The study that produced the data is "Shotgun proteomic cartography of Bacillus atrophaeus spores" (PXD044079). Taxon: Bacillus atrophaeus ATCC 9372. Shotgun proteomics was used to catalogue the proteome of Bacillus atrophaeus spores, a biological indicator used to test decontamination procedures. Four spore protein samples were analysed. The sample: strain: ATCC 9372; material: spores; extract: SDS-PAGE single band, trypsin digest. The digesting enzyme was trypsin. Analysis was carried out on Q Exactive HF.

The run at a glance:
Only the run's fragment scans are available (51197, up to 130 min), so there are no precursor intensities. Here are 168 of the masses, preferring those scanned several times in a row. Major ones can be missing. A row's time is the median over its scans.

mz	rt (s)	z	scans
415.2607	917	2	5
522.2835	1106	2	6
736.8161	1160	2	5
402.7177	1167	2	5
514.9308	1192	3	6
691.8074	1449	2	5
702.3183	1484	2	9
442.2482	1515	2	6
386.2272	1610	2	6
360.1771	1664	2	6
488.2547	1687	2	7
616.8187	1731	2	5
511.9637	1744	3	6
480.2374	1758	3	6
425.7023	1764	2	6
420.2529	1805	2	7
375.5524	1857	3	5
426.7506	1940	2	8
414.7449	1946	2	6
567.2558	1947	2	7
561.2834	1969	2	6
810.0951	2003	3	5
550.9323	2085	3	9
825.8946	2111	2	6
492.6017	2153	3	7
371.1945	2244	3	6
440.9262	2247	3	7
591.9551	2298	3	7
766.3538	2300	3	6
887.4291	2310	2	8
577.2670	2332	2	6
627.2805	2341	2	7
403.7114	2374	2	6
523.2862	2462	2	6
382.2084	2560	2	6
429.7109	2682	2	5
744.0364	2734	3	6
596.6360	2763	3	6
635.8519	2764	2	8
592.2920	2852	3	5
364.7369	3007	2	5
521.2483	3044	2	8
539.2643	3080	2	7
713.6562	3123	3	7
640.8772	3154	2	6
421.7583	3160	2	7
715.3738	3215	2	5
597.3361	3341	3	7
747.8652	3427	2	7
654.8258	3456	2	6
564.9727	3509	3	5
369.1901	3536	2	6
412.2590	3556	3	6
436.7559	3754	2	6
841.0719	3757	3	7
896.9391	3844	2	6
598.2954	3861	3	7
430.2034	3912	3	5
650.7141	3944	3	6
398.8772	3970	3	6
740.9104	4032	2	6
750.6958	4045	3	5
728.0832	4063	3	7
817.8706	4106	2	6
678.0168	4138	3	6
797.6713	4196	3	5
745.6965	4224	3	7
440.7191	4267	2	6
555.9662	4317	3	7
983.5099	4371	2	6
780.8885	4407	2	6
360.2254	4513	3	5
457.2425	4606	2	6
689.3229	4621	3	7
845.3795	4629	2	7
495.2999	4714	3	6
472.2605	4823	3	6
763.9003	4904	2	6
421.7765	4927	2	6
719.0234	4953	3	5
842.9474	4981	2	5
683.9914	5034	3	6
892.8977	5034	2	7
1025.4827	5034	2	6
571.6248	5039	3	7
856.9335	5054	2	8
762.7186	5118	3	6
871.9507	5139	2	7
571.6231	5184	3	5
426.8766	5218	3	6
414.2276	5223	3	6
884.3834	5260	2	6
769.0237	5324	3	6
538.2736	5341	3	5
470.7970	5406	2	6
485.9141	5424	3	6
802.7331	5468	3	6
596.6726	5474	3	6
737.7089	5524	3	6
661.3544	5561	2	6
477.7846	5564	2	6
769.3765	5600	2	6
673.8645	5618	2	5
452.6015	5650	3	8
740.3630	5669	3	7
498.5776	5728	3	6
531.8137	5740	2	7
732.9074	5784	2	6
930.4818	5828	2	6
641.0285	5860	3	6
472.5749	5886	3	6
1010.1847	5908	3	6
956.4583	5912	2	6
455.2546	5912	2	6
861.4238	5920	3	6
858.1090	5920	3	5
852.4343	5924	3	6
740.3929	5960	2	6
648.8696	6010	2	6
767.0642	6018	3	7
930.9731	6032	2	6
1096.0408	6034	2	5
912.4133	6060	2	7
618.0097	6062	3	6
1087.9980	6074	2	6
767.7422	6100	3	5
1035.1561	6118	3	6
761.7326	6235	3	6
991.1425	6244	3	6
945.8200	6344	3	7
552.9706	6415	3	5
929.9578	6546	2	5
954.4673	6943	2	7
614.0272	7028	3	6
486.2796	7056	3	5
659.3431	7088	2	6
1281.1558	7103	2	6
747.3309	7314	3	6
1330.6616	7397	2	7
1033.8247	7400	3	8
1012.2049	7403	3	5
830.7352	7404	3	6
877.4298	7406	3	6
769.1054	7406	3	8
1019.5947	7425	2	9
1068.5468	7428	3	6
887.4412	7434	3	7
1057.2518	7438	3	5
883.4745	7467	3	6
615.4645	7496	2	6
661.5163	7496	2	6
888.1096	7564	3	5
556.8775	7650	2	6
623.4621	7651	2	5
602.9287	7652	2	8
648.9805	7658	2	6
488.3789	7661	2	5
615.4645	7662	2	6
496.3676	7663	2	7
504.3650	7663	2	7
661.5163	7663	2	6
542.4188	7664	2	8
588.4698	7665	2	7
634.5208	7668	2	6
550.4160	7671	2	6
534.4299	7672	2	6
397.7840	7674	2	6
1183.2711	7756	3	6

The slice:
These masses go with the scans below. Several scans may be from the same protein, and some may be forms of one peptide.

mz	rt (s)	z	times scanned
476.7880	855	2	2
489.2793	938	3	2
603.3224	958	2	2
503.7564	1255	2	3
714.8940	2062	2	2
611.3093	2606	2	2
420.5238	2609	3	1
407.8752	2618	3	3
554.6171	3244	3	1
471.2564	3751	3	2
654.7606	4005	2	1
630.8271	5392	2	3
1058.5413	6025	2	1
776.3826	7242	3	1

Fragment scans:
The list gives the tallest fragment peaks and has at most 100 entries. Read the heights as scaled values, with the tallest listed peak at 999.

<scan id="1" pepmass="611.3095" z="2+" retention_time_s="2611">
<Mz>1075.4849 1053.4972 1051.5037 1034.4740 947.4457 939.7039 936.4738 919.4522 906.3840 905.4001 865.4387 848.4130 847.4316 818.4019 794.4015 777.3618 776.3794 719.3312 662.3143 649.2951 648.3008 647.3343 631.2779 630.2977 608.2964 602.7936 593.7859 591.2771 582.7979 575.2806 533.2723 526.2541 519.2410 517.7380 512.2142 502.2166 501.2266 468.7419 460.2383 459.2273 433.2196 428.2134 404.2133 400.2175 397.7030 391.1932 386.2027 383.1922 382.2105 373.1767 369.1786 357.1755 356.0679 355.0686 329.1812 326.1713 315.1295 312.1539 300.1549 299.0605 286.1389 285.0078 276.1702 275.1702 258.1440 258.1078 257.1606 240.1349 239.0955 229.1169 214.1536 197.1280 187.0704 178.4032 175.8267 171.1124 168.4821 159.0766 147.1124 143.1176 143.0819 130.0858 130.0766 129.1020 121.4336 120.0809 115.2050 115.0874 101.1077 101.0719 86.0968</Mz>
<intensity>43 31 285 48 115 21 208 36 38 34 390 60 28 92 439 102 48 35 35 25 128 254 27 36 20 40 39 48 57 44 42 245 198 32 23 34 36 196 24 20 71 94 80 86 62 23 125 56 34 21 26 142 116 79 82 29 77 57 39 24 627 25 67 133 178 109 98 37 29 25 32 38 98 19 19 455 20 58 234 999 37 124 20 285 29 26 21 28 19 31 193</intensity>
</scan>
Peak assignments:
  86.0968 imm L/I
  101.0719 imm Q
  101.1077 imm K
  115.0874 AA-CO internal
  120.0809 imm F
  129.1020 y1-H2O
  130.0858 y1-NH3
  143.0819 AA internal
  143.1176 a2
  147.1124 y1
  159.0766 DA-CO internal
  171.1124 b2
  187.0704 DA internal
  229.1169 LD internal
  257.1606 y2-H2O
  258.1078 EQ internal
  258.1440 a3
  275.1702 y2
  276.1702 FK internal
  286.1389 b3
  300.1549 LDA internal
  329.1812 a4
  357.1755 b4
  386.2027 y3-H2O
  391.1932 FKD internal
  397.7030 y6 2+
  400.2175 a5
  404.2133 y3
  428.2134 b5
  433.2196 y7 2+
  468.7419 y8 2+
  501.2266 y4-H2O
  502.2166 y4-NH3
  517.7380 y9-NH3 2+
  519.2410 y4
  526.2541 y9 2+
  575.2806 b6
  582.7979 y10 2+
  602.7936 prec-NH3 2+
  647.3343 y5
  794.4015 y6
  818.4019 b8
  847.4316 y7-H2O
  848.4130 y7-NH3
  865.4387 y7
  919.4522 y8-NH3
  936.4738 y8
  947.4457 b9
  1034.4740 y9-NH3
  1051.5037 y9
What it could be:
#1 GLDAAFKDEQK (high, 99%)

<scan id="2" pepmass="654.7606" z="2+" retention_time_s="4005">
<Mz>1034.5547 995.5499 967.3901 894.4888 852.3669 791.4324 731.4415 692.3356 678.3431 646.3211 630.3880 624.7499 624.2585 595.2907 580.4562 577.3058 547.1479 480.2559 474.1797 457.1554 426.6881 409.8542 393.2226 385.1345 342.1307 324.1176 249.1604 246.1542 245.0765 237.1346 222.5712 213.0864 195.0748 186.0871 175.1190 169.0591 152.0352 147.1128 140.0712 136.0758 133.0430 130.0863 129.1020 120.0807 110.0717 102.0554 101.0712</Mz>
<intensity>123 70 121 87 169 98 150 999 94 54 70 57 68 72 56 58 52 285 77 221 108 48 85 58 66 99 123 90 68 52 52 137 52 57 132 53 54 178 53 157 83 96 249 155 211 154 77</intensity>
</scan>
Peak assignments:
  101.0712 imm Q
  102.0554 imm E
  120.0807 imm F
  133.0430 imm C(cam)
  175.1190 y1
  195.0748 b2-H2O
  213.0864 b2
  245.0765 ED internal
  246.1542 y2
  324.1176 b3-H2O
  342.1307 b3
  393.2226 y3
  426.6881 y7 2+
  457.1554 b4
  480.2559 y4
  595.2907 y5
  692.3356 y6
  852.3669 y7
  967.3901 y8
What it could be:
#1 (pyro)-QTEDC(cam)PDSFAR (high, 99%)

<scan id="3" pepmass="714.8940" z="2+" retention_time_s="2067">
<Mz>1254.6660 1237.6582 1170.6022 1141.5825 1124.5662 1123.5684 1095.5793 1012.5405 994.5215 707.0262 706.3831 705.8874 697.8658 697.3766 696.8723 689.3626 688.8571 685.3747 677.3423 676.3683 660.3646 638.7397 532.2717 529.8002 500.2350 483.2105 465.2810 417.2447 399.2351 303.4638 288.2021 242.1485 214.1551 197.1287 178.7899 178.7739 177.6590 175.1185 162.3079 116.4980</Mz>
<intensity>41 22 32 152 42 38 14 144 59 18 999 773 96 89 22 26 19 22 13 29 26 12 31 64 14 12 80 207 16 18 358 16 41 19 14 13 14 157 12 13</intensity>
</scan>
Peak assignments:
  175.1185 y1
  214.1551 a2
  242.1485 b2
  288.2021 y2
  399.2351 y3-H2O
  417.2447 y3
  465.2810 y7 2+
  483.2105 b4-NH3
  500.2350 b4
  529.8002 y8 2+
  532.2717 y4
  660.3646 y5
  705.8874 prec-H2O 2+
  706.3831 prec-NH3 2+
  994.5215 b8-H2O
  1012.5405 b8
  1123.5684 b9-H2O
  1124.5662 b9-NH3
  1141.5825 b9
  1170.6022 y9-NH3
  1254.6660 b10
What it could be:
#1 QIEEIRKDELR (high, 99%)

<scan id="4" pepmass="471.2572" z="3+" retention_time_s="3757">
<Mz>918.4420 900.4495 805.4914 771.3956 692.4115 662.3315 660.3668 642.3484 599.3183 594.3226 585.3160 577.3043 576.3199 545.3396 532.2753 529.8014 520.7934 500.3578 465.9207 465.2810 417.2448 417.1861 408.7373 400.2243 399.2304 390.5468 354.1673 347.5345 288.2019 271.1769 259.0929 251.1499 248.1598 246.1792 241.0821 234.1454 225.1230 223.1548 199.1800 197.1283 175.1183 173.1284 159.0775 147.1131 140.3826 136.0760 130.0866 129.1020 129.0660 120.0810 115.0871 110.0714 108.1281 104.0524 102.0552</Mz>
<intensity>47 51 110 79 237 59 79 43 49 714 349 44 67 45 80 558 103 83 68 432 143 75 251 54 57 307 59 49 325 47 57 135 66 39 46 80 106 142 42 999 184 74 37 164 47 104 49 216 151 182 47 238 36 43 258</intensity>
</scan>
Relative to scan 3, this peptide measures about 17.02 Da lighter. Recurring here: scan 3's y1, y2, y3, y4, y5, y7 2+ and y8 2+. Shifted by that mass: that scan's b2 to 225.1230.
Peak assignments:
  102.0552 imm E
  175.1183 y1
  197.1283 a2
  225.1230 b2
  241.0821 EE-H2O internal
  259.0929 EE internal
  271.1769 y2-NH3
  288.2019 y2
  354.1673 b3
  399.2304 y3-H2O
  408.7373 y6 2+
  417.2448 y3
  465.2810 y7 2+
  520.7934 y8-H2O 2+
  529.8014 y8 2+
  532.2753 y4
  585.3160 y9-H2O 2+
  594.3226 y9 2+
  660.3668 y5
What it could be:
#1 (pyro)-QIEEIRKDELR (high, 99%)

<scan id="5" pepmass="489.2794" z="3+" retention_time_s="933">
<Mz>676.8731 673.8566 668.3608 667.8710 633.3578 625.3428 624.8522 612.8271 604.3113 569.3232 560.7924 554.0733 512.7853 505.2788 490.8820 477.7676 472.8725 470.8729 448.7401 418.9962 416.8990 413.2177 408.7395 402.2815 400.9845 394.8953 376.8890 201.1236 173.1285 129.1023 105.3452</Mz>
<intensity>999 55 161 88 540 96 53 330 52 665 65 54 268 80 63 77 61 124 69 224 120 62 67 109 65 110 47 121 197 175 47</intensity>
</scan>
Peak assignments:
  129.1023 y1-H2O
  173.1285 a2
  201.1236 b2
  402.2815 y3
  408.7395 y6 2+
  512.7853 y8 2+
  569.3232 y9 2+
  633.3578 y10 2+
  667.8710 y11-H2O 2+
  668.3608 y11-NH3 2+
  676.8731 y11 2+
What it could be:
#1 LSQLAHREEVRK (high, 99%)

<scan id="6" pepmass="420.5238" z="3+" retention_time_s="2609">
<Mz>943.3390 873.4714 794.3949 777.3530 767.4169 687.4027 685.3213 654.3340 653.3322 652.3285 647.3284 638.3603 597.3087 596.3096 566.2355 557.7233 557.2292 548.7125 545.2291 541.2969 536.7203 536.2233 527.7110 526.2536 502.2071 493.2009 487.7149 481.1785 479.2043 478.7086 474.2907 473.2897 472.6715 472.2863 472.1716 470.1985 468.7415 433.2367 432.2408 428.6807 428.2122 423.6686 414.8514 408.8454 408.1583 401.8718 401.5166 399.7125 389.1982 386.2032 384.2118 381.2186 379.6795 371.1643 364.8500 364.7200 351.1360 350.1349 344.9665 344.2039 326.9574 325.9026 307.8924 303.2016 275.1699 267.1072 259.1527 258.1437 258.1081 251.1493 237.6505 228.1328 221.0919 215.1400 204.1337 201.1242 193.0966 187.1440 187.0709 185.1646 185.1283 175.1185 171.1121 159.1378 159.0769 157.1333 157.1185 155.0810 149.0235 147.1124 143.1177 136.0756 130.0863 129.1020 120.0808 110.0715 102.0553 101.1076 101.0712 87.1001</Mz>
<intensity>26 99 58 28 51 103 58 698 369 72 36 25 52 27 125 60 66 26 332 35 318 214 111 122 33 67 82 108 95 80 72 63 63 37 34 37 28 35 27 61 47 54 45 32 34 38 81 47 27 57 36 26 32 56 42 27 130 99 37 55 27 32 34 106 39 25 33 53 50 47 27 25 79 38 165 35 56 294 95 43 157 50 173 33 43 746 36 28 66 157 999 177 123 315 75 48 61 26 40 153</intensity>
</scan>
Peak assignments: no assignments
What it could be: none found

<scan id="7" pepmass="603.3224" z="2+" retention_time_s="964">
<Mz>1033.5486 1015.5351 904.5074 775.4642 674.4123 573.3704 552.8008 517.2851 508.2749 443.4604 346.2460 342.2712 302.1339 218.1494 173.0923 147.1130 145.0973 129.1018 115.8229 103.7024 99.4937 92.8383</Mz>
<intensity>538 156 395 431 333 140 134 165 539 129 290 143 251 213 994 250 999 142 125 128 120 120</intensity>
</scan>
Peak assignments:
  129.1018 y1-H2O
  145.0973 a2
  147.1130 y1
  173.0923 b2
  218.1494 y2
  302.1339 b3
  346.2460 y3
  508.2749 y9-H2O 2+
  517.2851 y9 2+
  552.8008 y10 2+
  573.3704 y5
  674.4123 y6
  775.4642 y7
  904.5074 y8
  1015.5351 y9-H2O
  1033.5486 y9
What it could be:
#1 TAEETTNLKAK (high, 99%)

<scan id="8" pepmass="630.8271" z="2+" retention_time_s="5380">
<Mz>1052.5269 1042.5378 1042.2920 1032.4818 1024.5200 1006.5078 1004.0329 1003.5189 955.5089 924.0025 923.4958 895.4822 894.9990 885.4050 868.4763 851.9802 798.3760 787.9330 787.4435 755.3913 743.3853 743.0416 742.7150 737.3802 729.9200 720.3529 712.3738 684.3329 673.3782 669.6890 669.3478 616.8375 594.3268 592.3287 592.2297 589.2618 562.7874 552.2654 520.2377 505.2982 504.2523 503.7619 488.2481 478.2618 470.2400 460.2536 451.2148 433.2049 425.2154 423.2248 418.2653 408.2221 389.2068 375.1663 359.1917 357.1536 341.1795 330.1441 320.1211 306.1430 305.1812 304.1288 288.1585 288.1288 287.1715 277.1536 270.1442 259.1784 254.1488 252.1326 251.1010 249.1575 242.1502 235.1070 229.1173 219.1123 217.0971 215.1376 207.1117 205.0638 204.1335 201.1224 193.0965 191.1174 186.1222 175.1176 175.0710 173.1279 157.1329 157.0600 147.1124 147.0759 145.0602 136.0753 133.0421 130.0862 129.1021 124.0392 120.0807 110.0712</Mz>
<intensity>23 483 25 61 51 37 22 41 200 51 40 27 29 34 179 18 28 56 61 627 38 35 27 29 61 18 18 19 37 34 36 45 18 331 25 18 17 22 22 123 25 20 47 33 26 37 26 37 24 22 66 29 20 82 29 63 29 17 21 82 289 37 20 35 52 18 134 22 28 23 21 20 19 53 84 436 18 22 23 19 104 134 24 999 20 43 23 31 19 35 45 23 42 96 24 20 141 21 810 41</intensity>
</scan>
Peak assignments:
  120.0807 imm F
  129.1021 y1-H2O
  130.0862 y1-NH3
  136.0753 imm Y
  147.0759 SS-CO internal
  147.1124 y1
  157.0600 SS-H2O internal
  173.1279 SL-CO internal
  175.0710 SS internal
  186.1222 y2-H2O
  191.1174 a2
  201.1224 SL internal
  204.1335 y2
  207.1117 FS-CO internal
  215.1376 IT internal
  217.0971 FS-H2O internal
  219.1123 b2
  235.1070 FS internal
  249.1575 LY-CO internal
  251.1010 YS internal
  277.1536 LY internal
  287.1715 y3-H2O
  305.1812 y3
  306.1430 b3
  359.1917 SITG internal
  375.1663 b4-H2O
  418.2653 y4
  451.2148 SSLY internal
  478.2618 y9 2+
  488.2481 b5-H2O
  505.2982 y5
  592.3287 y6
  737.3802 y7-H2O
  755.3913 y7
  868.4763 y8
  955.5089 y9
  1024.5200 y10-H2O
  1042.5378 y10
What it could be:
#1 AFSSLYSSITGK (high, 99%)
Another precursor seems to contribute: VEFSNFEFNK, charge 2, m/z 630.80; its peaks: b2 229.1173, y3 408.2221, y5 684.3329, y6 798.3760, y7 885.4050, y8 1032.4818

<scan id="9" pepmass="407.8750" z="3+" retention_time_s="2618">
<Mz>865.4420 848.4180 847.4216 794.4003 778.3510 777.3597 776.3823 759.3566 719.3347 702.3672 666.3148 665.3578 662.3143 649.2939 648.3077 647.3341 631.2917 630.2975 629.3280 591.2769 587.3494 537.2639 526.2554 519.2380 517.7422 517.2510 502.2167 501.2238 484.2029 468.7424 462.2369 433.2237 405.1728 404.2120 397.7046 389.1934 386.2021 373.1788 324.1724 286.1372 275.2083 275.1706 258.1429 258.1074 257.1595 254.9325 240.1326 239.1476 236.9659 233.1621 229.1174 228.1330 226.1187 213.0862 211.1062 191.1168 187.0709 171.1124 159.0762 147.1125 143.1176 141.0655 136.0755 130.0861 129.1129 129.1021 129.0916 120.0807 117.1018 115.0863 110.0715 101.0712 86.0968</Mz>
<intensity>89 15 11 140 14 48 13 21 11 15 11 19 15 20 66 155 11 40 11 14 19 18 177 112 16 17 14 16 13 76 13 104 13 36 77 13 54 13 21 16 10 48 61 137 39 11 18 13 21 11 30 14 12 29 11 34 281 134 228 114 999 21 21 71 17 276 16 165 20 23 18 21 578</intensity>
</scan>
The same neutral mass as scan 1, at another charge and at about the same time. The peaks in common include that scan's y4, y5, y6, y6 2+, y7, y7 2+, y8 2+ and y9 2+.
Peak assignments:
  86.0968 imm L/I
  101.0712 imm Q
  120.0807 imm F
  129.1021 y1-H2O
  130.0861 y1-NH3
  143.1176 a2
  147.1125 y1
  159.0762 DA-CO internal
  171.1124 b2
  187.0709 DA internal
  229.1174 LD internal
  257.1595 y2-H2O
  258.1074 EQ internal
  258.1429 a3
  275.1706 y2
  286.1372 b3
  324.1724 y5 2+
  386.2021 y3-H2O
  389.1934 y6-NH3 2+
  397.7046 y6 2+
  404.2120 y3
  405.1728 DAAF internal
  433.2237 y7 2+
  462.2369 AFKD internal
  468.7424 y8 2+
  501.2238 y4-H2O
  502.2167 y4-NH3
  517.2510 y9-H2O 2+
  517.7422 y9-NH3 2+
  519.2380 y4
  526.2554 y9 2+
  629.3280 y5-H2O
  647.3341 y5
  794.4003 y6
  847.4216 y7-H2O
  848.4180 y7-NH3
  865.4420 y7
What it could be:
#1 GLDAAFKDEQK (high, 99%)

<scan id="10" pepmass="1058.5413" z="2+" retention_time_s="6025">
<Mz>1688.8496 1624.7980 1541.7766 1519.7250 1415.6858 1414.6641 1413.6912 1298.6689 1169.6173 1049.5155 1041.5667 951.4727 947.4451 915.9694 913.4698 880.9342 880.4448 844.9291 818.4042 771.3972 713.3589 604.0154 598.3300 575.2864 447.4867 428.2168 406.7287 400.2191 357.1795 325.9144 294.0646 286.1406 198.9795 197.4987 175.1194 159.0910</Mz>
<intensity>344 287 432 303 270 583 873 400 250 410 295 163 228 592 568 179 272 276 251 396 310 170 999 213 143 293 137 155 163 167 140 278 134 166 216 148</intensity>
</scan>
Against scan 1, this peptide measures about 894.46 Da heavier. The peaks in common include that scan's b3, b4, b5, b6, b8 and b9. Shifted by that mass: that scan's y1 to 1041.5667 (y8 here), y2 to 1169.6173 (y9 here), y3 to 1298.6689 (y10 here), y4 to 1413.6912 (y11 here), y5 to 1541.7766 (y12 here).
Peak assignments:
  175.1194 y1
  286.1406 b3
  357.1795 b4
  400.2191 a5
  428.2168 b5
  575.2864 b6
  598.3300 y4
  713.3589 y5
  771.3972 y12 2+
  818.4042 b8
  844.9291 y13 2+
  880.4448 y14 2+
  913.4698 y7
  915.9694 y15 2+
  947.4451 b9
  1041.5667 y8
  1049.5155 prec-H2O 2+
  1169.6173 y9
  1298.6689 y10
  1413.6912 y11
  1541.7766 y12
  1688.8496 y13
What it could be:
#1 GLDAAFKDEQKTVDFYLR (high, 99%)

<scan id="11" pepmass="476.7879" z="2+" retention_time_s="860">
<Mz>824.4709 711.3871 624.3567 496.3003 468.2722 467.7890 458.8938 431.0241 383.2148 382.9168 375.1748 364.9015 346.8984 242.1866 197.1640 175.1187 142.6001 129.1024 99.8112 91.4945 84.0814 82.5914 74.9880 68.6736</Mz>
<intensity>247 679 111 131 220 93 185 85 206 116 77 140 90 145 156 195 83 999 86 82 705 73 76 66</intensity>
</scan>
Peak assignments:
  84.0814 imm K-NH3
  175.1187 y1
  242.1866 b2
  383.2148 y3
  468.2722 prec-NH3 2+
  496.3003 y4
  624.3567 y5
  711.3871 y6
  824.4709 y7
What it could be:
#1 KLSQLAHR (high, 99%)

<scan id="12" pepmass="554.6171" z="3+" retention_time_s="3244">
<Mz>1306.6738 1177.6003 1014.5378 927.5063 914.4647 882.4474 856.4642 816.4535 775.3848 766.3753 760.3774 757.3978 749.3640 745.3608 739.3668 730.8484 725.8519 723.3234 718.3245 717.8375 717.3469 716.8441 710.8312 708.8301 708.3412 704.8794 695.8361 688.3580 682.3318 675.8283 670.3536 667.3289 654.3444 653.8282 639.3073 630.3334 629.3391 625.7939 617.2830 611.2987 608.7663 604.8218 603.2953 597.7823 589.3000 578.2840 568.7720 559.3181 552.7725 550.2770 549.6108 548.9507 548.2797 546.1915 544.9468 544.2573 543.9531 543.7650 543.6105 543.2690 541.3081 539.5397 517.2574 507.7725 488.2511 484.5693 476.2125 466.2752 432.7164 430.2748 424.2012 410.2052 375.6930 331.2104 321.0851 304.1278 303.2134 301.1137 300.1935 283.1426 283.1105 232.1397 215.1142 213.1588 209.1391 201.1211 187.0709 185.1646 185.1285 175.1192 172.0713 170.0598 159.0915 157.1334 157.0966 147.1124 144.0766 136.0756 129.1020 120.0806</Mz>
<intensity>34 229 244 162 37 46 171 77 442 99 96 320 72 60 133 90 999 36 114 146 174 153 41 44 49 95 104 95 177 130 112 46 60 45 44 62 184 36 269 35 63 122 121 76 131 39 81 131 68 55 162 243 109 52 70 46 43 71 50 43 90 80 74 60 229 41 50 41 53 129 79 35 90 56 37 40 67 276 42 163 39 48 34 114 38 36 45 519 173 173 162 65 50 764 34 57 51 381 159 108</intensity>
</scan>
Peak assignments:
  129.1020 y1-H2O
  136.0756 imm Y
  147.1124 y1
  157.1334 a2
  185.1285 b2
  301.1137 NGE internal
  303.2134 y2
  466.2752 y3
  507.7725 y8 2+
  589.3000 y9 2+
  629.3391 y4
  653.8282 y10 2+
  682.3318 y11 2+
  730.8484 y12-NH3 2+
  739.3668 y12 2+
  749.3640 b13-H2O 2+
  757.3978 y5
  856.4642 y6
  927.5063 y7
  1014.5378 y8
  1177.6003 y9
What it could be:
#1 AINGEYSAVQYYRK (high, 99%)

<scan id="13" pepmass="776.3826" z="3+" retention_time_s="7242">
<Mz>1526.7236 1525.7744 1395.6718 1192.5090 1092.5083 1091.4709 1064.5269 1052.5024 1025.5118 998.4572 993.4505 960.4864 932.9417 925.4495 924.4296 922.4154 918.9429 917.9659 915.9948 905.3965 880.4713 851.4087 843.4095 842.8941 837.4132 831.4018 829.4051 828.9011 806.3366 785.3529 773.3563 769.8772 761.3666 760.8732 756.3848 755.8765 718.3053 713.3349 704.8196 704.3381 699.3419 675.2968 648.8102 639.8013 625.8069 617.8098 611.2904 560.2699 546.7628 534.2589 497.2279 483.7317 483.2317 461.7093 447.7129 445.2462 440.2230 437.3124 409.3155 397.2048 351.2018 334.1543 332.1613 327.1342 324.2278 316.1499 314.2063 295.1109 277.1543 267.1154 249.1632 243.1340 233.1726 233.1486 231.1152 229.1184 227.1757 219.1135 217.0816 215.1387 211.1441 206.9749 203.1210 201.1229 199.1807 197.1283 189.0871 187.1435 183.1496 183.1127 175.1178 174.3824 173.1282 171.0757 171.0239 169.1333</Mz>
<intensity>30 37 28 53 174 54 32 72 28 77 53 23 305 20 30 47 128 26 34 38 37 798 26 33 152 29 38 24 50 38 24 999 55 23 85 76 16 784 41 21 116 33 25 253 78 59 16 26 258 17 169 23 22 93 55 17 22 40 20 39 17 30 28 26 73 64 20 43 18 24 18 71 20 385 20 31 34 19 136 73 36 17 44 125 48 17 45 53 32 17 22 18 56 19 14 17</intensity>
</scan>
Peak assignments:
  173.1282 VT-CO internal
  183.1127 VT-H2O internal
  201.1229 VT internal
  203.1210 MV-CO internal
  215.1387 y2-H2O
  231.1152 MV internal
  233.1486 y2
  267.1154 YM-CO internal
  277.1543 LY internal
  295.1109 YM internal
  314.2063 y3-H2O
  327.1342 YY internal
  332.1613 MVT internal
  334.1543 WF internal
  445.2462 y4-H2O
  461.7093 b8 2+
  497.2279 b9 2+
  546.7628 b10 2+
  639.8013 b11 2+
  704.8196 b12-NH3 2+
  713.3349 b12 2+
  760.8732 b13-H2O 2+
  761.3666 b13-NH3 2+
  769.8772 b13 2+
  785.3529 b7
  842.8941 b14-NH3 2+
  851.4087 b14 2+
  922.4154 b8
  924.4296 b15-NH3 2+
  932.9417 b15 2+
  993.4505 b9
  998.4572 b16 2+
  1064.5269 a10
  1092.5083 b10
What it could be:
#1 AARDEQNHAVWFLYYMVTL (high, 99%)

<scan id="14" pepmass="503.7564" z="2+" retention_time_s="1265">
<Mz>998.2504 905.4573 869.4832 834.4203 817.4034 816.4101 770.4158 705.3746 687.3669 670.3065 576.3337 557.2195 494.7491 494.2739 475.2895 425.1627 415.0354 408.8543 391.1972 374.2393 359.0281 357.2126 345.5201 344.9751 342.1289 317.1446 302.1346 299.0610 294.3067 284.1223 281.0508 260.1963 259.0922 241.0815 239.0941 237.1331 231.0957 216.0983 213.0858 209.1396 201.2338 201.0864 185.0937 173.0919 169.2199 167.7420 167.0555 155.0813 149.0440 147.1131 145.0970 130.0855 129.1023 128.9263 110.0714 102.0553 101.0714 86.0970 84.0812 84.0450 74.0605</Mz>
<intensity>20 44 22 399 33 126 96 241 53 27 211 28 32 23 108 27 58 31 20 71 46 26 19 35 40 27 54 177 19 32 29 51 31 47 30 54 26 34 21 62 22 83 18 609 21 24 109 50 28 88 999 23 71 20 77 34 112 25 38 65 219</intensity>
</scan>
Relative to scan 7, this peptide measures about 199.13 Da lighter. Shared peaks include that scan's b2, b3 and y1. Moved by the same mass: scan 7's y5 to 374.2393 (y3 here), y6 to 475.2895 (y4 here), y7 to 576.3337 (y5 here), y8 to 705.3746 (y6 here), y9 to 834.4203 (y7 here).
Peak assignments:
  74.0605 a1
  84.0450 imm E-H2O
  84.0812 imm K-NH3
  86.0970 imm L/I
  102.0553 imm E
  129.1023 y1-H2O
  130.0855 y1-NH3
  145.0970 a2
  147.1131 y1
  155.0813 b2-H2O
  173.0919 b2
  201.0864 AE internal
  213.0858 ET-H2O internal
  216.0983 TN internal
  231.0957 ET internal
  241.0815 EE-H2O internal
  259.0922 EE internal
  260.1963 y2
  284.1223 b3-H2O
  302.1346 b3
  317.1446 TTN internal
  357.2126 y3-NH3
  374.2393 y3
  475.2895 y4
  494.7491 prec-H2O 2+
  576.3337 y5
  687.3669 y6-H2O
  705.3746 y6
  816.4101 y7-H2O
  834.4203 y7
  905.4573 y8
What it could be:
#1 TAEETTNLK (high, 99%)

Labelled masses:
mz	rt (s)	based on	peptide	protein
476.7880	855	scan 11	KLSQLAHR	Electron carrier protein (A0ABN3Z7X8)
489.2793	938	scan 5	LSQLAHREEVRK	Electron carrier protein (A0ABN3Z7X8)
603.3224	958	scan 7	TAEETTNLKAK	Electron carrier protein (A0ABN3Z7X8)
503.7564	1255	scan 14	TAEETTNLK	Electron carrier protein (A0ABN3Z7X8)
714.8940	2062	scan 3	QIEEIRKDELR	Electron carrier protein (A0ABN3Z7X8)
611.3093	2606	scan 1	GLDAAFKDEQK	Electron carrier protein (A0ABN3Z7X8)
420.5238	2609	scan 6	unknown	-
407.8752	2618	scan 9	GLDAAFKDEQK	Electron carrier protein (A0ABN3Z7X8)
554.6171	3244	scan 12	AINGEYSAVQYYRK	Electron carrier protein (A0ABN3Z7X8)
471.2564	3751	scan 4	(pyro)-QIEEIRKDELR	Electron carrier protein (A0ABN3Z7X8)
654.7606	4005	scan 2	(pyro)-QTEDC(cam)PDSFAR	Electron carrier protein (A0ABN3Z7X8)
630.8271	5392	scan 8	AFSSLYSSITGK	Electron carrier protein (A0ABN3Z7X8)
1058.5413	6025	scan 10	GLDAAFKDEQKTVDFYLR	Electron carrier protein (A0ABN3Z7X8)
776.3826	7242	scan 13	AARDEQNHAVWFLYYMVTL	Electron carrier protein (A0ABN3Z7X8)

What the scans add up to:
- Scans 1, 2, 3, 4, 5, 7, 8, 9, 10, 11, 12, 13 and 14: 11 peptides of Electron carrier protein (BATR1942_02915, A0ABN3Z7X8). These scans cover residues 25-61, 65-76, 82-121 and 127-145 of its 145 residues.